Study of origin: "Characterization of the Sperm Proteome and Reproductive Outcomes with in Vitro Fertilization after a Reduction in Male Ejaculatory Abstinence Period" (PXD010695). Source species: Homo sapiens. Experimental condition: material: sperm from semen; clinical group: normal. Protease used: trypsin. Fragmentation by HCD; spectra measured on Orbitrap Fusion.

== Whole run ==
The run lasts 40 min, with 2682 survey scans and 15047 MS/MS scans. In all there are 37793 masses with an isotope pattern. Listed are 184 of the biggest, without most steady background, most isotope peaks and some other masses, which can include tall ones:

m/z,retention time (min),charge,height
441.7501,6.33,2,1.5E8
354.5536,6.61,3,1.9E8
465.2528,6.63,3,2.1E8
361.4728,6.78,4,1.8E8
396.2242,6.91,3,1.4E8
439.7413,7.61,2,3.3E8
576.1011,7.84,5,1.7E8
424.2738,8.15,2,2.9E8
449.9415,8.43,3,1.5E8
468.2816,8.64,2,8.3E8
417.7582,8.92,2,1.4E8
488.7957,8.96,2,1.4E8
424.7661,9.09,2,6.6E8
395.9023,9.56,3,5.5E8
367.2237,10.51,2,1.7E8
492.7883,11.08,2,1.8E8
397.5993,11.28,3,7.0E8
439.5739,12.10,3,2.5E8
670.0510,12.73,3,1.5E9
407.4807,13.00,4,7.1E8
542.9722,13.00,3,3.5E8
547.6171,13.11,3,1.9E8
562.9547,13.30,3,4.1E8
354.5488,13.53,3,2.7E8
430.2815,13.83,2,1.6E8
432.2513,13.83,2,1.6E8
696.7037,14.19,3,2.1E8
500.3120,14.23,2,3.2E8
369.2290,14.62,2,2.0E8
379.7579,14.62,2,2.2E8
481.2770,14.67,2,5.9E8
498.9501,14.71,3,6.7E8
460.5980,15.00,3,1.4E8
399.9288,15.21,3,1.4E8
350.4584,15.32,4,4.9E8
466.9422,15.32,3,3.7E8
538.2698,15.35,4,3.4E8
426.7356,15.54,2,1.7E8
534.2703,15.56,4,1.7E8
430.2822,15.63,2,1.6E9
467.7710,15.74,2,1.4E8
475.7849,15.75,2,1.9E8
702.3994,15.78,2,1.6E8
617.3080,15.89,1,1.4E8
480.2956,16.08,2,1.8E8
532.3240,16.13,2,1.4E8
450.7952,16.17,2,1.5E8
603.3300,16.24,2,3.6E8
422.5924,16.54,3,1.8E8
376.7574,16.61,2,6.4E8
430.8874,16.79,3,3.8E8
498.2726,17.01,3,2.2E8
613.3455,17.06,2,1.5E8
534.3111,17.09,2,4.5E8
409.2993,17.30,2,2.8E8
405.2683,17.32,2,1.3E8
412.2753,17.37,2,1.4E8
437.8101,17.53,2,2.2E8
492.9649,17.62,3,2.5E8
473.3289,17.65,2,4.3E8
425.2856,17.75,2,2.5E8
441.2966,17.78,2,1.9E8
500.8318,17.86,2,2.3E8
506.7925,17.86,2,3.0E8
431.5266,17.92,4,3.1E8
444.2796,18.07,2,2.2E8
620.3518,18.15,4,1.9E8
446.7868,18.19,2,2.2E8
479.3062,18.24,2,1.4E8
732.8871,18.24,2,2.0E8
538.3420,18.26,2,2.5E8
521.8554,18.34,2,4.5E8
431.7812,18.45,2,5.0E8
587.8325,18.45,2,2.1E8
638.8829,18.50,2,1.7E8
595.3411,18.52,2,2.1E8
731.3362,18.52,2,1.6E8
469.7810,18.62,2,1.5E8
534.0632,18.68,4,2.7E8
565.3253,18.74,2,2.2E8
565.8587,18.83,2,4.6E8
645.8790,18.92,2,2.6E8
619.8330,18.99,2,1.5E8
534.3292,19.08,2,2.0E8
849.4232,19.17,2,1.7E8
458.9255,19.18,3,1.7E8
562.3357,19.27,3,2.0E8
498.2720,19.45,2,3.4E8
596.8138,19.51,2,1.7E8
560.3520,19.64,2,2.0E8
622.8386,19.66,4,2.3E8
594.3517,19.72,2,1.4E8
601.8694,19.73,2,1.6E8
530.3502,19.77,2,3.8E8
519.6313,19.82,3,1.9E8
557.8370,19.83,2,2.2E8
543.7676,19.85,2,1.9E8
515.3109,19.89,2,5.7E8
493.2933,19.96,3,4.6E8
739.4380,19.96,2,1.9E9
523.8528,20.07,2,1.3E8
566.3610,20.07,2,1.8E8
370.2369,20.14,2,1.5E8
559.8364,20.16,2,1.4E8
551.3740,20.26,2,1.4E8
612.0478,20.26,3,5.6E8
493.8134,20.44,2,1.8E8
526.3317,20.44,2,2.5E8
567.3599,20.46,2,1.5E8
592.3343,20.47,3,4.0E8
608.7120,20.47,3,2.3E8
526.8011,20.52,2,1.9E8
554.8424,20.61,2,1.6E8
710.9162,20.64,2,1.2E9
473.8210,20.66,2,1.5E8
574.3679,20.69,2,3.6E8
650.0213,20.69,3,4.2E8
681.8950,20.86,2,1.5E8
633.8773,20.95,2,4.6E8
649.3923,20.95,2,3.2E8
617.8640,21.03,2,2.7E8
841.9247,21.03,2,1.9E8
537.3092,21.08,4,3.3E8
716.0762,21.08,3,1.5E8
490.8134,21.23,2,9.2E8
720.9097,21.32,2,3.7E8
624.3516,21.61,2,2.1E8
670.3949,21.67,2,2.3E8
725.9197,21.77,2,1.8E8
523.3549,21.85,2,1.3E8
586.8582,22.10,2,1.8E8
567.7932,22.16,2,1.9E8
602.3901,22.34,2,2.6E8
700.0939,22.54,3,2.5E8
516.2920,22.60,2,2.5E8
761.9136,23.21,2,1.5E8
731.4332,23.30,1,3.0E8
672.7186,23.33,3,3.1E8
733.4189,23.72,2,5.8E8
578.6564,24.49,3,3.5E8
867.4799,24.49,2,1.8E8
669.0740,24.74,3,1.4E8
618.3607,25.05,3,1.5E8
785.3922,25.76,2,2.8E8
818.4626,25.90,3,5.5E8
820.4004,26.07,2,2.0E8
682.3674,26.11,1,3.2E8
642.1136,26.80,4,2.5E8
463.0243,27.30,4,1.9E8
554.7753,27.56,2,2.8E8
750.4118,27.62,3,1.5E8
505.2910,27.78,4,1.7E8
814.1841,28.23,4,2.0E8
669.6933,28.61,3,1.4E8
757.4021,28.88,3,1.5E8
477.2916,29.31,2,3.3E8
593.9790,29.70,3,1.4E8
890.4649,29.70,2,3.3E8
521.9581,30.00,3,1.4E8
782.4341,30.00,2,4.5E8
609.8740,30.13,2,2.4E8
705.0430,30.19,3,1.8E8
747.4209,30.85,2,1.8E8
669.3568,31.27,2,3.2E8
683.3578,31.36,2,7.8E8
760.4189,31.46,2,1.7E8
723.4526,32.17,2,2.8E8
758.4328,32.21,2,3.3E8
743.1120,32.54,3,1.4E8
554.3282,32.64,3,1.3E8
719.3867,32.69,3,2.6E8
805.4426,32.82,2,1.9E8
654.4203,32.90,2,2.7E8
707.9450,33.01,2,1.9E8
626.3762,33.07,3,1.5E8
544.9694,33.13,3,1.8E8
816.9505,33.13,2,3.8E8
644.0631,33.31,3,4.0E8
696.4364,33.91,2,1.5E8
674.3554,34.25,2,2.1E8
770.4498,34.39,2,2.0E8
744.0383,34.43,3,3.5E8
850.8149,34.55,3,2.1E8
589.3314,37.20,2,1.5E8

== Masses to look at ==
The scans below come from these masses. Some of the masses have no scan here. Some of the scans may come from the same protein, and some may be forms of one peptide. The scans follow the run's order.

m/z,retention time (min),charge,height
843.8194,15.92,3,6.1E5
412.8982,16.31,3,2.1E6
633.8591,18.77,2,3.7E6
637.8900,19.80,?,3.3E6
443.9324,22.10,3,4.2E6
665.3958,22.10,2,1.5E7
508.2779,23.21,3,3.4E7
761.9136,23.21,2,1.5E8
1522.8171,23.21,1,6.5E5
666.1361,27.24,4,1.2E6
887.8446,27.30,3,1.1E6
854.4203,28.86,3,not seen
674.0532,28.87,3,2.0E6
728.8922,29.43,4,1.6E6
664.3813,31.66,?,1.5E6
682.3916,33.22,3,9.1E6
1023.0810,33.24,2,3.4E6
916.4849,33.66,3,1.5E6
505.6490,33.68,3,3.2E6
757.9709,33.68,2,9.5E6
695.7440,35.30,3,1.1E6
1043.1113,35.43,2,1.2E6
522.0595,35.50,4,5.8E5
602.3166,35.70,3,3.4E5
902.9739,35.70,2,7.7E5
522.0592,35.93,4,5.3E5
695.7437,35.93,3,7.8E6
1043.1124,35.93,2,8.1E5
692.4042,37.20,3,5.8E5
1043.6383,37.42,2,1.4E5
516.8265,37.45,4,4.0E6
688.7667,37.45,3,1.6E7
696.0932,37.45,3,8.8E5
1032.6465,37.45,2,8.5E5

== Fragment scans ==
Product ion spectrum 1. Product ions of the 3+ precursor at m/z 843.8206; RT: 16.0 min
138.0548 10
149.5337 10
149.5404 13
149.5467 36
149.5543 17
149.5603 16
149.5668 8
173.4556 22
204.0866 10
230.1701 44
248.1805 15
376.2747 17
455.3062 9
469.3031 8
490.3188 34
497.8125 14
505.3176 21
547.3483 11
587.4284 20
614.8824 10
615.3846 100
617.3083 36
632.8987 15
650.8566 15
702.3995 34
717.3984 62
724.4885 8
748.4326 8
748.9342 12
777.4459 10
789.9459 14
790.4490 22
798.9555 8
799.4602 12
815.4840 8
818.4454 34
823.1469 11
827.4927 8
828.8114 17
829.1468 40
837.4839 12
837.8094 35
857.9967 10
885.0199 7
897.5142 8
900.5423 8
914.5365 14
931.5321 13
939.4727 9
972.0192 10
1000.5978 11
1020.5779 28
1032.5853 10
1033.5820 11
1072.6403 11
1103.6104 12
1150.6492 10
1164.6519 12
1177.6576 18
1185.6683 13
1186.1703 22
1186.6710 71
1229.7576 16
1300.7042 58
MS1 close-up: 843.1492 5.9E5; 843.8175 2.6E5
Peak labels: 615.3846 = y7++ | 1300.7042 = b7+ | 230.1701 = cleaved tag | 490.3188 = y2+ | 702.3995 = y4+ | 1020.5779 = b12++ | 587.4284 = b1+ | 376.2747 = y1+ | 1229.7576 = y7+ | 650.8566 = b7++ | 914.5365 = b10++ | 1185.6683 = b6+ | 1000.5978 = b4+ | 857.9967 = b9++ | 972.0192 = y13++ | 815.4840 = y5+ | 724.4885 = b2+
Matches:
1. [+229.1629]-K[+229.1629]HFEANN[+0.9840]GK[+229.1629]LPDNK[+229.1629] (0.98)

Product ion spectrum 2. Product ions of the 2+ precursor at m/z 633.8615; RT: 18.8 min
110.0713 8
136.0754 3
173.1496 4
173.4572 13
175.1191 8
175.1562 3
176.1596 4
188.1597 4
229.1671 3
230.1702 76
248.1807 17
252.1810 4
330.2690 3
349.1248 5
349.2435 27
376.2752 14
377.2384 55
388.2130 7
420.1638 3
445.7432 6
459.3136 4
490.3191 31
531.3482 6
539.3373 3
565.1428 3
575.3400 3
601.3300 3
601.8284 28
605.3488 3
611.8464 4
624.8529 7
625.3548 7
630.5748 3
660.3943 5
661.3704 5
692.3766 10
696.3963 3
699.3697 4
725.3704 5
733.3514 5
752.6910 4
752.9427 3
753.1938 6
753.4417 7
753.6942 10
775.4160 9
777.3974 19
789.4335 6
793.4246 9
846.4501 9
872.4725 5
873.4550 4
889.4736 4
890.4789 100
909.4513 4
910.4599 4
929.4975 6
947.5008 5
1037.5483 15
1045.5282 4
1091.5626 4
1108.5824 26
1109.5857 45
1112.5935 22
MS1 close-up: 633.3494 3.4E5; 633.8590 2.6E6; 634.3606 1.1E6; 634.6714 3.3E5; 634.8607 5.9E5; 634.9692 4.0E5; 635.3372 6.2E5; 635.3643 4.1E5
Peak labels: 890.4789 = y6+ | 230.1702 = cleaved tag | 377.2384 = b1+ | 490.3191 = y2+ | 349.2435 = a1+ | 777.3974 = b5+ | 376.2752 = y1+ | 692.3766 = y4+ | 775.4160 = y5-H2O+ | 793.4246 = y5+ | 625.3548 = prec-H2O++ M+1 | 624.8529 = prec-H2O++ | 388.2130 = y5-H2O++ | 445.7432 = y6++ | 872.4725 = y6-H2O+ | 873.4550 = y6-NH3+ | 605.3488 = y3+ | 575.3400 = b3+
Matches:
1. [+229.1629]-FPTSDNK[+229.1629] (0.99)

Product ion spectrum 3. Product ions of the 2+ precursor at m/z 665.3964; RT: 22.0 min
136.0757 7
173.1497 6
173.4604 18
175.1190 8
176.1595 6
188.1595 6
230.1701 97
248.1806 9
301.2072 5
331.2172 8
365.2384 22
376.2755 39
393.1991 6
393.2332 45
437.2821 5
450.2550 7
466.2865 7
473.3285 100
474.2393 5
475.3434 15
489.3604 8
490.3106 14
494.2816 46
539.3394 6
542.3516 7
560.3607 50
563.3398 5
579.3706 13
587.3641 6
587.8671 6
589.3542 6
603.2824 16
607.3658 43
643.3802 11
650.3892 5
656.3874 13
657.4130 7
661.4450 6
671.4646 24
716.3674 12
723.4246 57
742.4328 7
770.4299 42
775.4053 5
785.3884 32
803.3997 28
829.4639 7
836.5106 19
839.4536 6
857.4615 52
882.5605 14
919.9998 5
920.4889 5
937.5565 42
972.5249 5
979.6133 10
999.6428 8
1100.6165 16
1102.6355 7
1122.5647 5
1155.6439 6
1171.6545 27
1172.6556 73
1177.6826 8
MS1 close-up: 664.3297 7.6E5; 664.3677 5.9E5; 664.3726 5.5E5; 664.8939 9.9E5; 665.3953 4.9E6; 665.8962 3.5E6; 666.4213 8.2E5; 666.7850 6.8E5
Peak labels: 473.3285 = y2+ | 230.1701 = cleaved tag | 723.4246 = y4+ | 857.4615 = b5+ | 560.3607 = y3+ | 494.2816 = b2+ | 393.2332 = b1+ | 607.3658 = b3+ | 937.5565 = y6+ | 770.4299 = b4+ | 376.2755 = y1+ | 365.2384 = a1+ | 836.5106 = y5+ | 579.3706 = a3+ | 656.3874 = prec-H2O++ | 829.4639 = a5+ | 466.2865 = a2+ | 136.0757 = Imm-Y | 742.4328 = a4+ | 542.3516 = y3-H2O+ | 589.3542 = b3-H2O+ | 839.4536 = b5-H2O+
Matches:
1. [+229.1629]-YTIYSPK[+229.1629] (0.99)

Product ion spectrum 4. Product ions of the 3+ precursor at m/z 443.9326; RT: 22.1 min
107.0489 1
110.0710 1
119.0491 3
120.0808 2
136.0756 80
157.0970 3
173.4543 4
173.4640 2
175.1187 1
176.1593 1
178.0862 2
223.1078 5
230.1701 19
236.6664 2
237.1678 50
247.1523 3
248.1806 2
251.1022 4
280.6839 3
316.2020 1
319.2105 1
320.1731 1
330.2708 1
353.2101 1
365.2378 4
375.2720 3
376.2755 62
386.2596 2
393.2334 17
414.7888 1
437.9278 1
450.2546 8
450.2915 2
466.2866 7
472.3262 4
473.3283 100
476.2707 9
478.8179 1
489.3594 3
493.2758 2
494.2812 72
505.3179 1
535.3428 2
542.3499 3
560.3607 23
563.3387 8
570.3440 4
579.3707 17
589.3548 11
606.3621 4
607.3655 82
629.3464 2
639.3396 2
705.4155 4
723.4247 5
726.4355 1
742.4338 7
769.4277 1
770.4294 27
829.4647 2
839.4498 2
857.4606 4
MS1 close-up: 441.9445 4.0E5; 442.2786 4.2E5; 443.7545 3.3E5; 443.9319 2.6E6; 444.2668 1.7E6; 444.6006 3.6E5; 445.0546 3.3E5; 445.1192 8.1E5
Same neutral mass as scan 3, in a different charge state and at about the same time. The peaks in common include scan 3's b2+, b3+, b4+, b5+, y1+, y2+, y3+ and y4+.
Peak labels: 473.3283 = y2+ | 607.3655 = b3+ | 136.0756 = Imm-Y | 494.2812 = b2+ | 376.2755 = y1+ | 237.1678 = y2++ | 770.4294 = b4+ | 560.3607 = y3+ | 230.1701 = cleaved tag | 393.2334 = b1+ | 579.3707 = a3+ | 589.3548 = b3-H2O+ | 476.2707 = b2-H2O+ | 742.4338 = a4+ | 466.2866 = a2+ | 723.4247 = y4+ | 223.1078 = int(YS-CO) | 857.4606 = b5+ | 251.1022 = int(YS) | 705.4155 = y4-H2O+ | 365.2378 = a1+ | 280.6839 = y3++ | 542.3499 = y3-H2O+ | 829.4647 = a5+ | 839.4498 = b5-H2O+ | 437.9278 = prec-H2O+++ | 353.2101 = y4-H2O++
Matches:
1. [+229.1629]-YTIYSPK[+229.1629] (0.99)

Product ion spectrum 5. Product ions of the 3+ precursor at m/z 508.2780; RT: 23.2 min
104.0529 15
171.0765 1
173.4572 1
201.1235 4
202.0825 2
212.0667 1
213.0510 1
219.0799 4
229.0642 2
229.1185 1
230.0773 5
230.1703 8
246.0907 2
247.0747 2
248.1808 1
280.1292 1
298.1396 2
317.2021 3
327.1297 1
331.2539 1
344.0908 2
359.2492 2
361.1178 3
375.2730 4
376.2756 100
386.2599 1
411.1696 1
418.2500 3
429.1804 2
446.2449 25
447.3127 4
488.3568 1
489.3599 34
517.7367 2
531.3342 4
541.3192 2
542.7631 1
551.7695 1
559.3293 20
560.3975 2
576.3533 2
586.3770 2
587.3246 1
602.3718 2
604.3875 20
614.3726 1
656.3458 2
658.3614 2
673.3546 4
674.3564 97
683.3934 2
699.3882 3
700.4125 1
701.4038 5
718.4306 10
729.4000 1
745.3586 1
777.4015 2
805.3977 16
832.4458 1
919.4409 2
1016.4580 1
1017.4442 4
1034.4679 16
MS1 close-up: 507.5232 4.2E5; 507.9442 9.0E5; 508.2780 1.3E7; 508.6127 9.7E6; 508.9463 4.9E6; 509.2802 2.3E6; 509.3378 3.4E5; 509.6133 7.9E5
Peak labels: 376.2756 = y1+ | 674.3564 = b4+ | 489.3599 = y2+ | 446.2449 = b2+ | 604.3875 = y3+ | 559.3293 = b3+ | 805.3977 = b5+ | 1034.4679 = b7+ | 104.0529 = Imm-M | 718.4306 = y4+ | 230.1703 = cleaved tag | 701.4038 = y4-NH3+ | 230.0773 = int(ND) | 531.3342 = a3+ | 219.0799 = int(DM-CO) | 201.1235 = int(ID-CO) | 1017.4442 = b7-NH3+ | 361.1178 = int(DMN) | 418.2500 = a2+ | 317.2021 = b1+ | 246.0907 = int(MN) | 919.4409 = b6+ | 656.3458 = b4-H2O+ | 777.4015 = a5+ | 586.3770 = y3-H2O+ | 247.0747 = int(DM) | 541.3192 = b3-H2O+ | 359.2492 = y1-NH3+ | 202.0825 = int(ND-CO) | 1016.4580 = b7-H2O+ | 832.4458 = y5-NH3+ | 229.1185 = int(ID)
Matches:
1. [+229.1629]-SEIDMNDIK[+229.1629] (0.99)

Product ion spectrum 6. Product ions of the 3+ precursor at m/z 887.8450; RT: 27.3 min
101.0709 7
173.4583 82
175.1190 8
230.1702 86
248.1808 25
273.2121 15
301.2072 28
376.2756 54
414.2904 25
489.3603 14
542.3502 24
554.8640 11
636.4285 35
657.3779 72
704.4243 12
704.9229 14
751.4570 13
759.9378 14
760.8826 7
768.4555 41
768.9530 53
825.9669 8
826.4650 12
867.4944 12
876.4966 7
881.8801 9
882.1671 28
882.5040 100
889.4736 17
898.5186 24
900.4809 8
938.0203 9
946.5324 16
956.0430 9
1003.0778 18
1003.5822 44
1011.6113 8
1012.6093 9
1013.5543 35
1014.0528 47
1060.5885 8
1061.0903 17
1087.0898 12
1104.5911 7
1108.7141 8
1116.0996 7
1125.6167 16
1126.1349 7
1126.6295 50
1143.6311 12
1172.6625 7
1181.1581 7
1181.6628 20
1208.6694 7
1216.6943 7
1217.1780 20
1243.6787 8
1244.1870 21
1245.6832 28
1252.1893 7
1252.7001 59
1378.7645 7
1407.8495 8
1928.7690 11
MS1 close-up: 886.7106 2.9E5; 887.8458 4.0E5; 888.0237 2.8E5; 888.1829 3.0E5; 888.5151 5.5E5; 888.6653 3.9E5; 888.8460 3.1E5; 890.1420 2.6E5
Peak labels: 882.5040 = y11++ | 230.1702 = cleaved tag | 657.3779 = b4+ | 376.2756 = y1+ | 768.9530 = y9++ M+1 | 1126.6295 = b8+ | 1014.0528 = b14++ M+1 | 768.4555 = y9++ | 636.4285 = y3+ | 1013.5543 = b14++ | 882.1671 = prec-NH3+++ | 301.2072 = b1+ | 414.2904 = b2+ | 898.5186 = b6+ | 542.3502 = b3+ | 1003.0778 = y13++ | 1061.0903 = y14++ M+1 | 946.5324 = y12++ | 273.2121 = a1+ | 759.9378 = y9-NH3++ | 704.9229 = y8++ M+1 | 489.3603 = y2+ | 751.4570 = y4+ | 704.4243 = y8++ | 1087.0898 = b15++ | 826.4650 = y10++ M+1 | 1143.6311 = b16++ | 554.8640 = y5++ | 956.0430 = b13++ | 1012.6093 = b7+ M+1 | 938.0203 = y12-NH3++ | 1060.5885 = y14++ | 825.9669 = y10++ | 1108.7141 = y5+ | 1011.6113 = b7+ | 1407.8495 = y8+ | 1181.1581 = y16++ | 1116.0996 = y15-NH3++ | 101.0709 = Imm-Q | 1172.6625 = y16-NH3++
Matches:
1. [+229.1629]-ALQDLQLDQGNQK[+229.1629]DFIK[+229.1629] (0.99)

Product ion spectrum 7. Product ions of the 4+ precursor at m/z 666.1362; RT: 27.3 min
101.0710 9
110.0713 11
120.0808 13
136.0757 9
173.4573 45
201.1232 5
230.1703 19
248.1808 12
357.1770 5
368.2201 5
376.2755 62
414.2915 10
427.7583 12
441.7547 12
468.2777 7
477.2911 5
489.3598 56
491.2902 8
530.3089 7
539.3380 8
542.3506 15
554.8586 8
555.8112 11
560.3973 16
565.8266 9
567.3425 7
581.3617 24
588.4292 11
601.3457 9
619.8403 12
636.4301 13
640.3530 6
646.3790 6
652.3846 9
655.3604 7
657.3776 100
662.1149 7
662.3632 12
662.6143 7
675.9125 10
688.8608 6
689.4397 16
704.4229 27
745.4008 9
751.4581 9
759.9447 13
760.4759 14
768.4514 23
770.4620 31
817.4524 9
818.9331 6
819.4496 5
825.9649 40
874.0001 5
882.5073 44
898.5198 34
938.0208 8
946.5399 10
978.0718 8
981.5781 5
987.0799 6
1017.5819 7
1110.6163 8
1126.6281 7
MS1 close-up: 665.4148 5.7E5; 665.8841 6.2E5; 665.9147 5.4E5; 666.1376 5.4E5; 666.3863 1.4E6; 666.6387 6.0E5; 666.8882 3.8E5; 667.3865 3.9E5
Same neutral mass as scan 6, at another charge and at about the same time. Recurring here: that scan's y3+, y4+, y5++, y8++, y9++, y10++, y11++ and y12++.
Peak labels: 657.3776 = b4+ | 376.2755 = y1+ | 489.3598 = y2+ | 882.5073 = y11++ | 825.9649 = y10++ | 898.5198 = b6+ | 770.4620 = b5+ | 704.4229 = y8++ | 768.4514 = y9++ | 230.1703 = cleaved tag | 542.3506 = b3+ | 636.4301 = y3+ | 120.0808 = Imm-F | 759.9447 = y9-NH3++ | 946.5399 = y12++ | 675.9125 = y7++ | 414.2915 = b2+ | 751.4581 = y4+ | 817.4524 = y10-NH3++ | 101.0710 = Imm-Q | 938.0208 = y12-NH3++ | 554.8586 = y5++ | 1126.6281 = b8+ | 640.3530 = b4-NH3+ | 874.0001 = y11-NH3++ | 357.1770 = int(LQD)
Matches:
1. [+229.1629]-ALQDLQLDQGNQK[+229.1629]DFIK[+229.1629] (0.99)

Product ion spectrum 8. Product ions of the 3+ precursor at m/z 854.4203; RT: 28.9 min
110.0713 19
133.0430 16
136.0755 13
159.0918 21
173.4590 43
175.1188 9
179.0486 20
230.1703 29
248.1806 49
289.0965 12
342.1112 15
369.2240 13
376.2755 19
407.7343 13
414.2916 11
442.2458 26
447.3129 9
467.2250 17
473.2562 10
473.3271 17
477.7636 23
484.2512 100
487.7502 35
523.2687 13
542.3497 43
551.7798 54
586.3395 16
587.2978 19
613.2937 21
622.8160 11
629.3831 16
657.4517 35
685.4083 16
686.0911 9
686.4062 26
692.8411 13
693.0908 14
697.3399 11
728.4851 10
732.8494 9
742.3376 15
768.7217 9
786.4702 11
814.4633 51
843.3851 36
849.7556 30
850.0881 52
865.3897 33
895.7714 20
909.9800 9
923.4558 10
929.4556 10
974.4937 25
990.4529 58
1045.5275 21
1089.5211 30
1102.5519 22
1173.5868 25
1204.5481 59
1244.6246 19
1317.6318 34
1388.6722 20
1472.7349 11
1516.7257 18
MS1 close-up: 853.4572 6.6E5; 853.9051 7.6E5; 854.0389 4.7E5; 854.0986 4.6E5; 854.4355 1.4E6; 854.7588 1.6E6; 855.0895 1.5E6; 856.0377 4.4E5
Peak labels: 484.2512 = y4+ | 1204.5481 = y10+ | 990.4529 = y8+ | 814.4633 = b6+ | 542.3497 = b3+ | 843.3851 = y7+ | 1317.6318 = y11+ | 865.3897 = y16-H2O++ | 1089.5211 = y9+ | 230.1703 = cleaved tag | 686.4062 = b5+ | 974.4937 = b7+ | 1173.5868 = b10+ | 1102.5519 = b9+ | 1045.5275 = b8+ | 613.2937 = y5+ | 1388.6722 = y12+ | 1244.6246 = b11+ | 1516.7257 = y14+ | 467.2250 = y4-NH3+ | 629.3831 = b4+ | 133.0430 = Imm-C(cam) | 742.3376 = y6+ | 289.0965 = int(QC[+57.0215]) | 414.2916 = b2+ | 786.4702 = a6+ | 1472.7349 = b13+
Matches:
1. [+229.1629]-ALQSGQC[+57.0215]AGAALDVFTEEPPRD (0.99)

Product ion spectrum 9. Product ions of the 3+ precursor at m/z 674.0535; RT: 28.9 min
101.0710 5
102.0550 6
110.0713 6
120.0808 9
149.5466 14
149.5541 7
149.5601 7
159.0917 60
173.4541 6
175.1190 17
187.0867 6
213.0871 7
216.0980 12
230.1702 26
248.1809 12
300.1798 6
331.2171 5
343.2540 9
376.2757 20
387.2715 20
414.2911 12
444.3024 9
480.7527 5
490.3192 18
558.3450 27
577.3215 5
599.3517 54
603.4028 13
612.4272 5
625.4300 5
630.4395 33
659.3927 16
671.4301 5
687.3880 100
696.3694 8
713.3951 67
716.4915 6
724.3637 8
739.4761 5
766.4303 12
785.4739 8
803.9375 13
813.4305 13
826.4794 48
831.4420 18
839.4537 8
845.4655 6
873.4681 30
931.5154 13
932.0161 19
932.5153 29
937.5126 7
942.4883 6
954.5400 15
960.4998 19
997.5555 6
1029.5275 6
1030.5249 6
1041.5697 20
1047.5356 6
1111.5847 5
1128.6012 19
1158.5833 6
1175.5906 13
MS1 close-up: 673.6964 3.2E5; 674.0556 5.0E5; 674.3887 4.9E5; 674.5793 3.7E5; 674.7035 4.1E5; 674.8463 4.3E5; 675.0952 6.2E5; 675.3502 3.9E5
Peak labels: 230.1702 = cleaved tag | 376.2757 = y1+ | 490.3192 = y2+ | 603.4028 = y3+ | 803.9375 = y13++ | 414.2911 = b2+ | 343.2540 = b1+ | 839.4537 = y14++ | 716.4915 = y4+ | 102.0550 = Imm-E | 577.3215 = y9++
Matches:
1. [+229.1629]-LAPLNEGGTAELLNK[+229.1629] with a sodium ion in place of a proton (+21.982 Da) (unlocalised) (0.40)
2. another sequence or form (0.60)

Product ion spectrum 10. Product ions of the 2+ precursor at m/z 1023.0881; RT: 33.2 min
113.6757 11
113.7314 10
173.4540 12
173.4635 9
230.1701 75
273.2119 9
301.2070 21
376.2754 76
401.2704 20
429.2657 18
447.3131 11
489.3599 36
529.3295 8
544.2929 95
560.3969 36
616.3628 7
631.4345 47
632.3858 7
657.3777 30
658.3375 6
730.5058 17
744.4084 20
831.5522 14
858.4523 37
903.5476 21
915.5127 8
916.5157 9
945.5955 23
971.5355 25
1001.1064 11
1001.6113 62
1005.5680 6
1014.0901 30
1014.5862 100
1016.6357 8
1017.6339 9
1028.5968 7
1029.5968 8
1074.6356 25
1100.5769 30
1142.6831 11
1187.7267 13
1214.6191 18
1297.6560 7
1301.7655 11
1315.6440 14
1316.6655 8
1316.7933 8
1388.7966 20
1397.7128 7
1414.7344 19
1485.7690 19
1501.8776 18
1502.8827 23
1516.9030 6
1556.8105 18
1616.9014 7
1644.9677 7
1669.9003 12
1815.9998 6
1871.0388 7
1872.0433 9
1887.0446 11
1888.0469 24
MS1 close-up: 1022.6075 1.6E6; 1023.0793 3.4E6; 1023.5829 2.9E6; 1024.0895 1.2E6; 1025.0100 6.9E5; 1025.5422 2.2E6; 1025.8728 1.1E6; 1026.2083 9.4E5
Peak labels: 544.2929 = b3+ | 376.2754 = y1+ | 230.1701 = cleaved tag | 631.4345 = y4+ | 858.4523 = b6+ | 560.3969 = y3+ | 489.3599 = y2+ | 657.3777 = b4+ | 1100.5769 = b8+ | 1074.6356 = y8+ | 971.5355 = b7+ | 945.5955 = y7+ | 1502.8827 = y12+ M+1 | 301.2070 = b1+ | 1388.7966 = y11+ | 401.2704 = a2+ | 744.4084 = b5+ | 1485.7690 = b12+ | 1414.7344 = b11+ | 1501.8776 = y12+ | 1556.8105 = b13+ | 429.2657 = b2+ | 1214.6191 = b9+ | 730.5058 = y5+ | 831.5522 = y6+ | 1187.7267 = y9+ | 1669.9003 = b14+ | 1301.7655 = y10+ | 273.2119 = a1+ | 1397.7128 = b11-NH3+ | 1616.9014 = y13+ | 1297.6560 = b10-H2O+
Matches:
1. [+229.1629]-AQDLSNLENTVAALK[+229.1629] (0.99)

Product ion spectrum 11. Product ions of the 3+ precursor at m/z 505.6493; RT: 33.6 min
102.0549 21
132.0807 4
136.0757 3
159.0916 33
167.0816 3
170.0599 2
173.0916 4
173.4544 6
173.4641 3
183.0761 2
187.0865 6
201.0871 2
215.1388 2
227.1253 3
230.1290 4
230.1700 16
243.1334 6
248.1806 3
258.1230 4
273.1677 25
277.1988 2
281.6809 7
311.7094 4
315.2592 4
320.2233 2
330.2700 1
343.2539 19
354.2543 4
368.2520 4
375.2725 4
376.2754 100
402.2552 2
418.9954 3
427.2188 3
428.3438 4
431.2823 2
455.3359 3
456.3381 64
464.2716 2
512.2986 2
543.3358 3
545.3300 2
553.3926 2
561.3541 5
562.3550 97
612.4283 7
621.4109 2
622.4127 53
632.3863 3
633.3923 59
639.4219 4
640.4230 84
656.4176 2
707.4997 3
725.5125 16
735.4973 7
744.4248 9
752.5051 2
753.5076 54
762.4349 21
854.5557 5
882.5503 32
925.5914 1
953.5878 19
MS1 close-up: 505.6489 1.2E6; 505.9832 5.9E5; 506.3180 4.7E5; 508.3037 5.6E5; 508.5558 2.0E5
Peak labels: 376.2754 = y1+ | 562.3550 = y2+ | 640.4230 = b4+ | 456.3381 = b2+ | 633.3923 = y3+ | 753.5076 = b5+ | 622.4127 = b4-H2O+ | 159.0916 = Imm-W | 882.5503 = b6+ | 273.1677 = y2-NH3++ | 762.4349 = y4+ | 102.0549 = Imm-E | 343.2539 = b1+ | 953.5878 = b7+ | 725.5125 = a5+ | 230.1700 = cleaved tag | 744.4248 = y4-H2O+ | 612.4283 = a4+ | 281.6809 = y2++ | 735.4973 = b5-H2O+ | 243.1334 = int(LE) | 854.5557 = a6+ | 230.1290 = int(AW-CO) | 315.2592 = a1+ | 428.3438 = a2+ | 258.1230 = int(AW) | 173.0916 = int(EA-CO) | 427.2188 = int(PSLE) | 545.3300 = y2-NH3+ | 201.0871 = int(EA) | 215.1388 = int(LE-CO) | 553.3926 = b3+ | 183.0761 = int(EA-H2O) | 925.5914 = a7+
Matches:
1. [+229.1629]-LLPSLEAWK[+229.1629] (0.99)

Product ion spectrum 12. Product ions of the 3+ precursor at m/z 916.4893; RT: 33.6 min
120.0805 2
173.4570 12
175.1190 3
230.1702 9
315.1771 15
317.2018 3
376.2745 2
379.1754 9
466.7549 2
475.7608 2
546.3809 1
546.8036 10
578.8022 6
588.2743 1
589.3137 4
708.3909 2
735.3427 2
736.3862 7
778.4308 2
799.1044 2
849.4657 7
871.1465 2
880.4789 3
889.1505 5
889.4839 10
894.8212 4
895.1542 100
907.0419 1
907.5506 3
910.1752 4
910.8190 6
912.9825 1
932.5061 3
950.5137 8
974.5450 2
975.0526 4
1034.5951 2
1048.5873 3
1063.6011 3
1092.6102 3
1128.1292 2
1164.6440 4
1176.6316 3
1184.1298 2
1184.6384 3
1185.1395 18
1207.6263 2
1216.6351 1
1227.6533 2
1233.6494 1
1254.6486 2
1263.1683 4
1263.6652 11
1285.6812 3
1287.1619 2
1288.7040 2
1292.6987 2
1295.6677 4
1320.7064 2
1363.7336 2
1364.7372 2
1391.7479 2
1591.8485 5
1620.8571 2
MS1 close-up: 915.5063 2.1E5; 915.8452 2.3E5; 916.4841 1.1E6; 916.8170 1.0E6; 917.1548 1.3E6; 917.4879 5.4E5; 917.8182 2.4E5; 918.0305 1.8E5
Peak labels: 895.1542 = prec-CH4SO+++ | 1185.1395 = b18++ | 315.1771 = y3-CH4SO+ | 546.8036 = y8-CH4SO++ | 230.1702 = cleaved tag | 379.1754 = y3+ | 950.5137 = b7+ | 736.3862 = b5+ | 849.4657 = b6+ | 578.8022 = y8++ | 910.8190 = prec-NH3+++ | 1591.8485 = b13+ | 589.3137 = b4+ | 975.0526 = b14++ | 1164.6440 = b9+ | 932.5061 = b7-H2O+ | 317.2018 = b1+ | 175.1190 = y1+ | 1176.6316 = b18-NH3++ | 1063.6011 = b8+ | 1048.5873 = b15++ | 1207.6263 = y9-CH4SO+ | 1320.7064 = y10-CH4SO+ | 1287.1619 = b20++ | 708.3909 = a5+ | 120.0805 = Imm-F | 735.3427 = y7-CH4SO+ | 1364.7372 = b11+ M+1 | 1363.7336 = b11+ | 1292.6987 = b10+ | 1391.7479 = y11-CH4SO+ | 1620.8571 = y13-CH4SO+ | 588.2743 = y6-CH4SO+
Matches:
1. [+229.1629]-STGNFLTLTQAIDK[+229.1629]FSADGM[+15.9949]R (0.99)

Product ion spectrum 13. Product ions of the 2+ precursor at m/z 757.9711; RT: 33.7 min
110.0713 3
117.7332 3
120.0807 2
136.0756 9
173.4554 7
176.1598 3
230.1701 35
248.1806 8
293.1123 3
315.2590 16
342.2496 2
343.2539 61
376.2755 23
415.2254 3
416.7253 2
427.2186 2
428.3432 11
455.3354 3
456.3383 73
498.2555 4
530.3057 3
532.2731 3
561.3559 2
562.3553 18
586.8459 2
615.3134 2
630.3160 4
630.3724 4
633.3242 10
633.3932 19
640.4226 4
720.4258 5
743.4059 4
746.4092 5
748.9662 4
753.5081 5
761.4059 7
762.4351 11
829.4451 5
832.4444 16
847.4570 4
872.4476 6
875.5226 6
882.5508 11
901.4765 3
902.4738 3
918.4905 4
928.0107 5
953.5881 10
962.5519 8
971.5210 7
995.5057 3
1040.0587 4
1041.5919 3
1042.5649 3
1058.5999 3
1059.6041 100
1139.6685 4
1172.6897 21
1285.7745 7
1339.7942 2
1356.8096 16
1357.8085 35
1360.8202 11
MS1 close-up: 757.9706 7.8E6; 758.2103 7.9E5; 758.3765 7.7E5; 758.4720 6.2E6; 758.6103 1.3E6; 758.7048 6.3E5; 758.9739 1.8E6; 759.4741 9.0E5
Same neutral mass as scan 11, in a different charge state and at about the same time. Shared peaks include scan 11's b4+, b5+, b6+, b7+, y1+, y2+, y3+ and y4+.
Peak labels: 1059.6041 = y7+ | 456.3383 = b2+ | 343.2539 = b1+ | 230.1701 = cleaved tag | 376.2755 = y1+ | 1172.6897 = y8+ | 633.3932 = y3+ | 562.3553 = y2+ | 315.2590 = a1+ | 762.4351 = y4+ | 428.3432 = a2+ | 882.5508 = b6+ | 953.5881 = b7+ | 962.5519 = y6+ | 875.5226 = y5+ | 753.5081 = b5+ | 748.9662 = prec-H2O++ | 640.4226 = b4+ | 498.2555 = int(PSLEA) | 1139.6685 = b8+ | 1041.5919 = y7-H2O+ | 530.3057 = y7++ | 427.2186 = int(PSLE) | 586.8459 = y8++
Matches:
1. [+229.1629]-LLPSLEAWK[+229.1629] (0.99)

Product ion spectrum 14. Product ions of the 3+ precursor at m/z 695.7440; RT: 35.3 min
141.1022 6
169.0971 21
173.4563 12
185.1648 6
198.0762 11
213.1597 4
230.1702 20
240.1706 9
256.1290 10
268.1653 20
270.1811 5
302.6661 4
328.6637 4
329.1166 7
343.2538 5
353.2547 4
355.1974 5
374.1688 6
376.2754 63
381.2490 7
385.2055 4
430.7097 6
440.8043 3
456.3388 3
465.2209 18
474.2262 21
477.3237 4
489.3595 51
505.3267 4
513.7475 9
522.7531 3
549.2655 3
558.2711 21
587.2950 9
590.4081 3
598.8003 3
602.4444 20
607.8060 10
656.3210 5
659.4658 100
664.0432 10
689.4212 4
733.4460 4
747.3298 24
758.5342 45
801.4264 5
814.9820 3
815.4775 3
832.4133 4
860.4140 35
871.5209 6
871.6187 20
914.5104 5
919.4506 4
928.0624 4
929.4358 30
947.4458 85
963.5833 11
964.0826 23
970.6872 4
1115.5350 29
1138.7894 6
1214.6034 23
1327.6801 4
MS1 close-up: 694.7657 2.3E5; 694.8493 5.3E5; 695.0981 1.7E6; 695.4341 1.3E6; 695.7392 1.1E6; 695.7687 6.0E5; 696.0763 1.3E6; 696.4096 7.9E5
Peak labels: 659.4658 = y4+ | 947.4458 = b7+ | 376.2754 = y1+ | 489.3595 = y2+ | 758.5342 = y5+ | 860.4140 = b6+ | 929.4358 = b7-H2O+ | 1115.5350 = b9+ | 747.3298 = b5+ | 1214.6034 = b10+ | 169.0971 = int(PA) | 230.1702 = cleaved tag | 268.1653 = int(PAV) | 602.4444 = y3+ | 871.6187 = y6+ | 256.1290 = int(SPA) | 587.2950 = b4+ | 381.2490 = int(PAVI) | 185.1648 = int(VI-CO) | 141.1022 = int(PA-CO) | 270.1811 = int(IVG) | 355.1974 = int(SPAV) | 919.4506 = a7+ | 1327.6801 = b11+ | 832.4133 = a6+ | 213.1597 = int(VI) | 970.6872 = y7+
Matches:
1. [+229.1629]-N[+0.9840]AGNC[+57.0215]LSPAVIVGLLK[+229.1629] (0.55)
2. [+229.1629]-NAGN[+0.9840]C[+57.0215]LSPAVIVGLLK[+229.1629] (0.40)
Localization is not certain.

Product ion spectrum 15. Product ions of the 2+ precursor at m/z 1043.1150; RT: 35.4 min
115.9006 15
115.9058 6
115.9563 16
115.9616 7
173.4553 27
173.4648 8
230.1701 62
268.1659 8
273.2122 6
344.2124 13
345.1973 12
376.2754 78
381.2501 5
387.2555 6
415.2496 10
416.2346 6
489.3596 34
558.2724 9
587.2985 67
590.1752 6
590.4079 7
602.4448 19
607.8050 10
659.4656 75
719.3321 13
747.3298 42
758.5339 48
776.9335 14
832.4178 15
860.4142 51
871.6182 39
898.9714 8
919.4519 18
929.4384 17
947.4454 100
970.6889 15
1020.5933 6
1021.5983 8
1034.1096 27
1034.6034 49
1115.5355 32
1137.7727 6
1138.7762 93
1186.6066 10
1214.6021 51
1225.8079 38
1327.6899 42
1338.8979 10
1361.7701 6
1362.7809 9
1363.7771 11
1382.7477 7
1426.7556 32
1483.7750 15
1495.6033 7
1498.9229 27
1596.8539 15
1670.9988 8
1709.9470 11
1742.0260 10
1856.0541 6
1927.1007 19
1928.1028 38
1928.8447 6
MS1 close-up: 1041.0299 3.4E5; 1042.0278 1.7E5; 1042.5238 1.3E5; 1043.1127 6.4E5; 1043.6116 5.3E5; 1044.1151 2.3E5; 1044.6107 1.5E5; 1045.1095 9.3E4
Peak labels: 947.4454 = b7+ | 1138.7762 = y9+ | 376.2754 = y1+ | 659.4656 = y4+ | 587.2985 = b4+ | 230.1701 = cleaved tag | 1214.6021 = b10+ | 860.4142 = b6+ | 1034.6034 = prec-NH3++ | 758.5339 = y5+ | 1327.6899 = b11+ | 747.3298 = b5+ | 871.6182 = y6+ | 1225.8079 = y10+ | 489.3596 = y2+ | 1115.5355 = b9+ | 1426.7556 = b12+ | 1034.1096 = prec-H2O++ | 1498.9229 = y12+ | 602.4448 = y3+ | 919.4519 = a7+ | 929.4384 = b7-H2O+ | 1483.7750 = b13+ | 970.6889 = y7+ | 832.4178 = a6+ | 1596.8539 = b14+ | 344.2124 = b1+ | 719.3321 = a5+ | 1709.9470 = b15+ | 1186.6066 = a10+ | 1338.8979 = y11+ | 415.2496 = b2+ | 268.1659 = int(PAV) | 387.2555 = a2+ | 381.2501 = int(PAVI)
Matches:
1. [+229.1629]-NAGN[+0.9840]C[+57.0215]LSPAVIVGLLK[+229.1629] (0.75)
2. [+229.1629]-N[+0.9840]AGNC[+57.0215]LSPAVIVGLLK[+229.1629] (0.20)
Localization is not certain.

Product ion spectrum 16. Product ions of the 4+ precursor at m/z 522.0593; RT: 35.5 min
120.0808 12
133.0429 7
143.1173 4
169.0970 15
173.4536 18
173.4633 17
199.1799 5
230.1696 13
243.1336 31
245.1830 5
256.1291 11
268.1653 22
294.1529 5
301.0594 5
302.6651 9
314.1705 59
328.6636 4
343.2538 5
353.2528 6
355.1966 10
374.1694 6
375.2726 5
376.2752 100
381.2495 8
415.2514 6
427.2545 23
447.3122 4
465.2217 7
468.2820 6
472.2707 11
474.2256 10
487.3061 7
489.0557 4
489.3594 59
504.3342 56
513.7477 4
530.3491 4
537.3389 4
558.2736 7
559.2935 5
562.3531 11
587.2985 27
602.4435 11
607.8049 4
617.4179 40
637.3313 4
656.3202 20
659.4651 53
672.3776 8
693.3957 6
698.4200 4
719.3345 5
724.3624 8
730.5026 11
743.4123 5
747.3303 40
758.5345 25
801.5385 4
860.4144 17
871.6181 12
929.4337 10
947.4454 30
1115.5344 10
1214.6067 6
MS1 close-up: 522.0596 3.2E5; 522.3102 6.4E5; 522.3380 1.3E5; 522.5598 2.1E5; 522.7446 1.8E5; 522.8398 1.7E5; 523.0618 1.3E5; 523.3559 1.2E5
Peak labels: 376.2752 = y1+ | 489.3594 = y2+ | 659.4651 = y4+ | 747.3303 = b5+ | 947.4454 = b7+ | 587.2985 = b4+ | 758.5345 = y5+ | 268.1653 = int(PAV) | 860.4144 = b6+ | 169.0970 = int(PA) | 230.1696 = cleaved tag | 871.6181 = y6+ | 256.1291 = int(SPA) | 602.4435 = y3+ | 472.2707 = b3+ | 1115.5344 = b9+ | 355.1966 = int(SPAV) | 929.4337 = b7-H2O+ | 381.2495 = int(PAVI) | 133.0429 = Imm-C(cam) | 1214.6067 = b10+ | 415.2514 = b2+ | 245.1830 = y2++ | 719.3345 = a5+ | 537.3389 = int(PAVIVG)
Matches:
1. [+229.1629]-NAGN[+0.9840]C[+57.0215]LSPAVIVGLLK[+229.1629] (0.98)

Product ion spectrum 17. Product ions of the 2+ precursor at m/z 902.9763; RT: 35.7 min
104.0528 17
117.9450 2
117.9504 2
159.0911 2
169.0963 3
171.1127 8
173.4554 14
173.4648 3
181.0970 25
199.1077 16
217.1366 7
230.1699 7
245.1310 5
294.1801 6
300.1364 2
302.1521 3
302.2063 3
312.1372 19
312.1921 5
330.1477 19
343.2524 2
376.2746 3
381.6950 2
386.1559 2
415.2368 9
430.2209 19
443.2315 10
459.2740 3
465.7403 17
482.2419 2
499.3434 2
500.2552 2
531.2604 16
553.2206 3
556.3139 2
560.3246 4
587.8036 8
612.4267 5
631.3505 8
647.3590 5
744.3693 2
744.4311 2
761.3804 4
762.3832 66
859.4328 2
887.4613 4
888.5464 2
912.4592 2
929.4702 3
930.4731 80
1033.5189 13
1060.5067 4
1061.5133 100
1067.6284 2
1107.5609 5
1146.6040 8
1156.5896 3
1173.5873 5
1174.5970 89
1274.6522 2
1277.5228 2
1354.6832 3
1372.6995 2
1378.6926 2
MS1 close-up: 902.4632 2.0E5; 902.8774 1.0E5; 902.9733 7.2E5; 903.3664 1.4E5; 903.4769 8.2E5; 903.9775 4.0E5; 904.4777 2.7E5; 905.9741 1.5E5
Peak labels: 1061.5133 = b8+ | 1174.5970 = b9+ | 930.4731 = b7+ | 762.3832 = b5+ | 181.0970 = int(PT-H2O) | 330.1477 = int(PTM) | 312.1372 = int(PTM-H2O) | 104.0528 = Imm-M | 199.1077 = int(PT) | 1033.5189 = a8+ | 443.2315 = int(MLPT) | 415.2368 = y4-H2O+ | 1146.6040 = a9+ | 171.1127 = y2-H2O+ | 631.3505 = y6+ | 217.1366 = int(ML-CO) | 230.1699 = cleaved tag | 294.1801 = int(LPT-H2O) | 312.1921 = int(LPT) | 647.3590 = b4+ | 245.1310 = int(ML) | 560.3246 = b3+ | 302.2063 = y3+ | 1354.6832 = b11-H2O+ | 169.0963 = int(PA) | 459.2740 = b2+ | 302.1521 = int(MIG) | 1156.5896 = b9-H2O+ | 1372.6995 = b11+ | 500.2552 = int(PTMIG) | 859.4328 = b6+ | 912.4592 = b7-H2O+ | 744.3693 = b5-H2O+ | 744.4311 = y7+ | 300.1364 = int(PAM)
Matches:
1. [+229.1629]-TQTSDPAMLPTMIGL (0.99)

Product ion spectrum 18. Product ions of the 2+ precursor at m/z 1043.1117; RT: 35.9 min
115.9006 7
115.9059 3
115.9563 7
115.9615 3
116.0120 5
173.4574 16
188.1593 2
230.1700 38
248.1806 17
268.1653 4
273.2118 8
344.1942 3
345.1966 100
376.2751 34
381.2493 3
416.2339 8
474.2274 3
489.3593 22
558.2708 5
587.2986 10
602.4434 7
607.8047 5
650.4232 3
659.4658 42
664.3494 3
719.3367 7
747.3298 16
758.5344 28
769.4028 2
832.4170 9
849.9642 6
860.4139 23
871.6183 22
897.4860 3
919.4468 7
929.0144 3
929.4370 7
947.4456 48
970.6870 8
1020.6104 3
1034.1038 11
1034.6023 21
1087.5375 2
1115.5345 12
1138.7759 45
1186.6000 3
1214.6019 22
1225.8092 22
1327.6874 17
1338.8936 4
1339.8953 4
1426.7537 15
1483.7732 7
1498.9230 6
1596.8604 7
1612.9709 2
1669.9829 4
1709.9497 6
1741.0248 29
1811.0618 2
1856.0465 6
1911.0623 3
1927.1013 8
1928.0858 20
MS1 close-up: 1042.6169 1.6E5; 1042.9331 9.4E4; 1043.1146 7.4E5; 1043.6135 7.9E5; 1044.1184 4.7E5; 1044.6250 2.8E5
Same neutral mass as scan 16, in a different charge state and at about the same time. A modification may sit on another residue here, which would move the fragments between the two sites. Shared peaks include that scan's b9+, b10+, y1+, y2+, y3+, y4+, y5+ and y6+.
Peak labels: 345.1966 = b1+ | 947.4456 = b7+ | 1138.7759 = y9+ | 659.4658 = y4+ | 230.1700 = cleaved tag | 376.2751 = y1+ | 1741.0248 = y15+ | 758.5344 = y5+ | 860.4139 = b6+ | 871.6183 = y6+ | 489.3593 = y2+ | 1214.6019 = b10+ | 1225.8092 = y10+ | 1034.6023 = prec-NH3++ | 1327.6874 = b11+ | 747.3298 = b5+ | 1426.7537 = b12+ | 1115.5345 = b9+ | 1034.1038 = prec-H2O++ | 587.2986 = b4+ | 832.4170 = a6+ | 416.2339 = b2+ | 970.6870 = y7+ | 1483.7732 = b13+ | 1596.8604 = b14+ | 602.4434 = y3+ | 719.3367 = a5+ | 919.4468 = a7+ | 929.4370 = b7-H2O+ | 1709.9497 = b15+ | 1498.9230 = y12+ | 1669.9829 = y14+ | 1339.8953 = y11+ M+1 | 1338.8936 = y11+ | 268.1653 = int(PAV) | 381.2493 = int(PAVI) | 1087.5375 = a9+ | 1612.9709 = y13+
Matches:
1. [+229.1629]-N[+0.9840]AGNC[+57.0215]LSPAVIVGLLK[+229.1629] (0.99)

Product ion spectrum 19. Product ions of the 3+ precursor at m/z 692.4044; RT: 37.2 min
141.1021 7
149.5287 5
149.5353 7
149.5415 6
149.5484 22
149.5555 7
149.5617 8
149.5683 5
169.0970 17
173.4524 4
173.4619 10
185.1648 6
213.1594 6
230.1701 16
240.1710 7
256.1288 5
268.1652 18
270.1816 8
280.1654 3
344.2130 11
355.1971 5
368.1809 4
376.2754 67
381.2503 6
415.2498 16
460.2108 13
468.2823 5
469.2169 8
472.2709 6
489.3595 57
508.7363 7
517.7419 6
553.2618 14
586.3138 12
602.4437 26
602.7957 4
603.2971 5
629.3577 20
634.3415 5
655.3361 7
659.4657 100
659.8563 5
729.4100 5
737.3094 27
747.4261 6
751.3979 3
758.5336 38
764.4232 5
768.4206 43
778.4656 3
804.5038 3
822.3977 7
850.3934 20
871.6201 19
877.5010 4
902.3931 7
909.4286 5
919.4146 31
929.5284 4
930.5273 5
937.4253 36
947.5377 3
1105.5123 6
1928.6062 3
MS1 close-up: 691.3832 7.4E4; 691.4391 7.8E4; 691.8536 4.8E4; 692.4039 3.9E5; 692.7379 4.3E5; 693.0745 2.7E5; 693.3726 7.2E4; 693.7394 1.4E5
Relative to scan 16, this peptide measures about 10.02 Da lighter. Recurring here: that scan's b2+, b3+, y1+, y2+, y3+, y4+, y5+ and y6+. Moved by the same mass: that scan's b5+ to 737.3094, b6+ to 850.3934, b7+ to 937.4253, b9+ to 1105.5123.
Peak labels: 659.4657 = y4+ | 376.2754 = y1+ | 489.3595 = y2+ | 758.5336 = y5+ | 937.4253 = b7+ | 919.4146 = b7-H2O+ | 737.3094 = b5+ | 602.4437 = y3+ | 850.3934 = b6+ | 871.6201 = y6+ | 268.1652 = int(PAV) | 169.0970 = int(PA) | 415.2498 = b2+ | 230.1701 = cleaved tag | 586.3138 = b4+ | 344.2130 = b1+ | 270.1816 = int(IVG) | 141.1021 = int(PA-CO) | 822.3977 = a6+ | 185.1648 = int(VI-CO) | 381.2503 = int(PAVI) | 472.2709 = b3+ | 1105.5123 = b9+ | 213.1594 = int(VI) | 355.1971 = int(SPAV) | 256.1288 = int(SPA) | 909.4286 = a7+
Matches:
1. [+229.1629]-NAGNC[+47.9847]LSPAVIVGLLK[+229.1629] (0.90)

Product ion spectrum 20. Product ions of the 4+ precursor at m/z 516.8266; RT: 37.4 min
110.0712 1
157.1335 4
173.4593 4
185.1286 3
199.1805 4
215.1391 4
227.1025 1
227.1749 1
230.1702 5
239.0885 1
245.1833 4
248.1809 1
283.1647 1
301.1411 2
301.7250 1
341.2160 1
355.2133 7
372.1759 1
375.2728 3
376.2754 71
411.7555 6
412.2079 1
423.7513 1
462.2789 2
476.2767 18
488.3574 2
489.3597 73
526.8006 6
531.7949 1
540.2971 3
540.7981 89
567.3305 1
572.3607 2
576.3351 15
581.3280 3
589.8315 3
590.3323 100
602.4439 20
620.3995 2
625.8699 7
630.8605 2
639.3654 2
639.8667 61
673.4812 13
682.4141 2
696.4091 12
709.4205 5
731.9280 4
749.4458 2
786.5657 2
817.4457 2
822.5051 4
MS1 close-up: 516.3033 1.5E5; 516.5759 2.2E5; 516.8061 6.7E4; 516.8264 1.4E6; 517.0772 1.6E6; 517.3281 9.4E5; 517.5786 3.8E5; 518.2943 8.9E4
Peak labels: 590.3323 = b9++ | 540.7981 = b8++ | 489.3597 = y2+ | 376.2754 = y1+ | 639.8667 = b10++ | 602.4439 = y3+ | 476.2767 = b7++ | 673.4812 = y4+ | 696.4091 = b11++ | 355.2133 = b5++ | 411.7555 = b6++ | 230.1702 = cleaved tag | 709.4205 = b5+ | 731.9280 = b12++ | 157.1335 = int(LA-CO) | 822.5051 = b6+ | 245.1833 = y2++ | 215.1391 = int(LT) | 199.1805 = int(LL-CO) | 581.3280 = b9-H2O++ | 185.1286 = int(LA) | 572.3607 = b4+ | 630.8605 = b10-H2O++ | 786.5657 = y5+ | 531.7949 = b8-H2O++ | 301.7250 = y3++ | 227.1749 = int(LL) | 372.1759 = int(LEE) | 110.0712 = Imm-H
Matches:
1. [+229.1629]-ALTGHLEEVVLALLK[+229.1629] (0.99)

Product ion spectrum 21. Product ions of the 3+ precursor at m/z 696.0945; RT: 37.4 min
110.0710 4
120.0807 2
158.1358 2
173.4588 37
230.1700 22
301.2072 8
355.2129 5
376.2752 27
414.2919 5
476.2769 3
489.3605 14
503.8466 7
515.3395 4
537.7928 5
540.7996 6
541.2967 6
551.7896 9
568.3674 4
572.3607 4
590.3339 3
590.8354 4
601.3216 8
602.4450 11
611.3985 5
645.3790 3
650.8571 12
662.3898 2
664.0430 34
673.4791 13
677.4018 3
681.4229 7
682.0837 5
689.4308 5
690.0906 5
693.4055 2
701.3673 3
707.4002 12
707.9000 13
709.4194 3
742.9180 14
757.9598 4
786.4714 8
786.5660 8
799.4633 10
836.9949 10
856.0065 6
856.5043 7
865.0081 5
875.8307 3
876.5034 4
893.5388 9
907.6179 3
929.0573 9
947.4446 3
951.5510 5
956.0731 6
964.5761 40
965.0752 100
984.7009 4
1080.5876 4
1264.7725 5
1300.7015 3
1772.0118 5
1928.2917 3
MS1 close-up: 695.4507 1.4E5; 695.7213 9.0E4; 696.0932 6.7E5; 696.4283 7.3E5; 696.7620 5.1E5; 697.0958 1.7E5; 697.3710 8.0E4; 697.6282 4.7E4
Peak labels: -
Matches: unknown

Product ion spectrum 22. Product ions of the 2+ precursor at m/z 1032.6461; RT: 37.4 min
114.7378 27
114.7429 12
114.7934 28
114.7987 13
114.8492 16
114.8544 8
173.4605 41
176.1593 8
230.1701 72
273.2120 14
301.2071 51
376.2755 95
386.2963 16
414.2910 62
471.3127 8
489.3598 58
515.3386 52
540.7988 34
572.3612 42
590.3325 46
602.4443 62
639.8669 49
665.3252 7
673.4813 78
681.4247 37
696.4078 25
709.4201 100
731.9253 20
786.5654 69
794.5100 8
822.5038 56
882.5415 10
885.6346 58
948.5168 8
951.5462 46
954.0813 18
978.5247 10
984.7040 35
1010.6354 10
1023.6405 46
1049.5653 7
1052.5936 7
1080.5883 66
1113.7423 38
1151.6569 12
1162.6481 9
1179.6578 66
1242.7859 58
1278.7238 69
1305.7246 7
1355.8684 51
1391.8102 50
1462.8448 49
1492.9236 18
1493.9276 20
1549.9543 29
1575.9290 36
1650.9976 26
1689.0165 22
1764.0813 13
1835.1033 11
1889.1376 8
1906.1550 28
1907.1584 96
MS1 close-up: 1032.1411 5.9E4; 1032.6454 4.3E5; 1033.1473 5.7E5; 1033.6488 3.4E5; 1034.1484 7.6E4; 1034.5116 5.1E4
The same neutral mass as scan 20, at another charge and at about the same time. The peaks in common include scan 20's b10++, b11++, b12++, y1+, y2+, y3+, y4+ and y5+.
Peak labels: 709.4201 = b5+ | 376.2755 = y1+ | 673.4813 = y4+ | 230.1701 = cleaved tag | 786.5654 = y5+ | 1278.7238 = b10+ | 1080.5883 = b8+ | 1179.6578 = b9+ | 414.2910 = b2+ | 602.4443 = y3+ | 1242.7859 = y9+ | 489.3598 = y2+ | 885.6346 = y6+ | 822.5038 = b6+ | 515.3386 = b3+ | 301.2071 = b1+ | 1355.8684 = y10+ | 1391.8102 = b11+ | 639.8669 = b10++ | 1462.8448 = b12+ | 590.3325 = b9++ | 951.5462 = b7+ | 1023.6405 = prec-H2O++ | 572.3612 = b4+ | 1113.7423 = y8+ | 681.4247 = a5+ | 1575.9290 = b13+ | 984.7040 = y7+ | 540.7988 = b8++ | 1549.9543 = y12+ | 1650.9976 = y13+ | 696.4078 = b11++ | 1689.0165 = b14+ | 731.9253 = b12++ | 1493.9276 = y11+ M+1 | 1492.9236 = y11+ | 386.2963 = a2+ | 273.2120 = a1+ | 1764.0813 = y14+ | 1151.6569 = a9+ | 882.5415 = y14++ | 794.5100 = a6+ | 1052.5936 = a8+
Matches:
1. [+229.1629]-ALTGHLEEVVLALLK[+229.1629] (0.99)

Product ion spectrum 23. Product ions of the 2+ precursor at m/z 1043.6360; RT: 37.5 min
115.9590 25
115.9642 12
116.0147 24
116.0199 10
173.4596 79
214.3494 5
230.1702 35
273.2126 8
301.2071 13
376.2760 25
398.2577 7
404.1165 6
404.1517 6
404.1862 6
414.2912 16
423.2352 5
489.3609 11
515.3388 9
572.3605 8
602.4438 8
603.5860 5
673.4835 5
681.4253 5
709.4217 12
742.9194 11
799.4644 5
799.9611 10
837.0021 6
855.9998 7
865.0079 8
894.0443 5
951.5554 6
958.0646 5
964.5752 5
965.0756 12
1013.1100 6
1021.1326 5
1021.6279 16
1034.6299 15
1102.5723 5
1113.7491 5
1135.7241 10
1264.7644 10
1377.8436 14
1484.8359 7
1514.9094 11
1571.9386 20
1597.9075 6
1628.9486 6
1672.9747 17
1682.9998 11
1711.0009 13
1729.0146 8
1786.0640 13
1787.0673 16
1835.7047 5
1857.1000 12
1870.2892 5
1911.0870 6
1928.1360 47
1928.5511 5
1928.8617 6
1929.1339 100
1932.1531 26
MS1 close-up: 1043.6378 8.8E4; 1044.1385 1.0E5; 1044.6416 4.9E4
Compared with scan 22, the neutral mass is about 21.98 Da heavier. Recurring here: scan 22's b3+, b4+, b5+, b7+, y1+, y2+, y3+ and y4+. Shifted by that mass, divided by the ion's charge: scan 22's b8+ to 1102.5723, b12+ to 1484.8359, b12++ to 742.9194, b13+ to 1597.9075, b14+ to 1711.0009.
Peak labels: 230.1702 = cleaved tag | 376.2760 = y1+ | 1571.9386 = y12+ | 1672.9747 = y13+ | 414.2912 = b2+ | 1787.0673 = y14+ M+1 | 1034.6299 = prec-H2O++ | 1377.8436 = y10+ | 1786.0640 = y14+ | 301.2071 = b1+ | 1711.0009 = b14+ | 709.4217 = b5+ | 489.3609 = y2+ | 742.9194 = b12++ | 1514.9094 = y11+ | 1682.9998 = a14+ | 1135.7241 = y8+ | 1264.7644 = y9+ | 515.3388 = b3+ | 572.3605 = b4+ | 273.2126 = a1+ | 602.4438 = y3+ | 855.9998 = b14++ | 1484.8359 = b12+ | 1597.9075 = b13+ | 951.5554 = b7+ | 837.0021 = y13++ | 673.4835 = y4+ | 1102.5723 = b8+ | 681.4253 = a5+ | 799.4644 = b13++
Matches:
1. [+229.1629]-ALTGHLEEVVLALLK[+229.1629] with a sodium ion in place of a proton (+21.982 Da); the site is not settled (0.90)

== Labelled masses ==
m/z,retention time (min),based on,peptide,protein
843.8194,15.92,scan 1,[+229.1629]-K[+229.1629]HFEANN[+0.9840]GK[+229.1629]LPDNK[+229.1629],LARS1
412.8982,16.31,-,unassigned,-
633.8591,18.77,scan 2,[+229.1629]-FPTSDNK[+229.1629],INPP4B
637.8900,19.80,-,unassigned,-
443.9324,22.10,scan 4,[+229.1629]-YTIYSPK[+229.1629],LARS1
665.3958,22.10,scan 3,[+229.1629]-YTIYSPK[+229.1629],LARS1
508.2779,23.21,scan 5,[+229.1629]-SEIDMNDIK[+229.1629],ANXA1
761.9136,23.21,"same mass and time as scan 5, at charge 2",[+229.1629]-SEIDMNDIK[+229.1629],ANXA1
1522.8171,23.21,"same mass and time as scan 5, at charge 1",[+229.1629]-SEIDMNDIK[+229.1629],ANXA1
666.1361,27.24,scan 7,[+229.1629]-ALQDLQLDQGNQK[+229.1629]DFIK[+229.1629],LZTFL1
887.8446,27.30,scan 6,[+229.1629]-ALQDLQLDQGNQK[+229.1629]DFIK[+229.1629],LZTFL1
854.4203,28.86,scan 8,[+229.1629]-ALQSGQC[+57.0215]AGAALDVFTEEPPRD,PHGDH
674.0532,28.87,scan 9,[+229.1629]-LAPLNEGGTAELLNK[+229.1629] with a sodium ion in place of a proton (+21.982 Da) (unlocalised) (only a guess),"LZTFL1, if the peptide is right"
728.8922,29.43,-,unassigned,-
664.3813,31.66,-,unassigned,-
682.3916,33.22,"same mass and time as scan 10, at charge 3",[+229.1629]-AQDLSNLENTVAALK[+229.1629],LZTFL1
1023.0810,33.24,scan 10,[+229.1629]-AQDLSNLENTVAALK[+229.1629],LZTFL1
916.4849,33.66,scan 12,[+229.1629]-STGNFLTLTQAIDK[+229.1629]FSADGM[+15.9949]R,LARS1
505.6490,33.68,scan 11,[+229.1629]-LLPSLEAWK[+229.1629],PHGDH
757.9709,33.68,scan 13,[+229.1629]-LLPSLEAWK[+229.1629],PHGDH
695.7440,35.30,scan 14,[+229.1629]-N[+0.9840]AGNC[+57.0215]LSPAVIVGLLK[+229.1629] (site uncertain),PHGDH
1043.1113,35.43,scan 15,[+229.1629]-NAGN[+0.9840]C[+57.0215]LSPAVIVGLLK[+229.1629] (site uncertain),PHGDH
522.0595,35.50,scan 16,[+229.1629]-NAGN[+0.9840]C[+57.0215]LSPAVIVGLLK[+229.1629],PHGDH
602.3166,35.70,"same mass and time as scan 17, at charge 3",[+229.1629]-TQTSDPAMLPTMIGL,PHGDH
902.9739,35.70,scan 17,[+229.1629]-TQTSDPAMLPTMIGL,PHGDH
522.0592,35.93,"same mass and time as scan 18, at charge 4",[+229.1629]-N[+0.9840]AGNC[+57.0215]LSPAVIVGLLK[+229.1629],PHGDH
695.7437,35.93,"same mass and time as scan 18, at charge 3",[+229.1629]-N[+0.9840]AGNC[+57.0215]LSPAVIVGLLK[+229.1629],PHGDH
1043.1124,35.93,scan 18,[+229.1629]-N[+0.9840]AGNC[+57.0215]LSPAVIVGLLK[+229.1629],PHGDH
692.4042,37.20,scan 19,[+229.1629]-NAGNC[+47.9847]LSPAVIVGLLK[+229.1629],PHGDH
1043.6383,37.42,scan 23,"[+229.1629]-ALTGHLEEVVLALLK[+229.1629], carrying a sodium ion in place of a proton (+21.982 Da) at an undetermined site",ANXA1
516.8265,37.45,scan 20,[+229.1629]-ALTGHLEEVVLALLK[+229.1629],ANXA1
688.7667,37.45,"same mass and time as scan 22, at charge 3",[+229.1629]-ALTGHLEEVVLALLK[+229.1629],ANXA1
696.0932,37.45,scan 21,unassigned,-
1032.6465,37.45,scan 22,[+229.1629]-ALTGHLEEVVLALLK[+229.1629],ANXA1

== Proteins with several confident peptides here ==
- Scans 1, 3, 4 and 12: 3 peptides of Leucine--tRNA ligase, cytoplasmic (LARS1, Q9P2J5). These scans cover residues 237-243, 720-740 and 957-970 of its 1176 residues.
- Scans 5, 20, 22 and 23: 2 peptides of Annexin A1 (ANXA1, P04083). These scans cover residues 99-113 and 304-312 of its 346 residues.
- Scans 6, 7 and 10: 2 peptides of Leucine zipper transcription factor-like protein 1 (LZTFL1, Q9NQ48). These scans cover residues 188-219 of its 299 residues. Scan 9 may belong here too.
- Scans 8, 11, 13, 14, 15, 16, 17, 18 and 19: 4 peptides of D-3-phosphoglycerate dehydrogenase (PHGDH, O43175). These scans cover residues 248-269, 365-380, 470-484 and 514-522 of its 533 residues.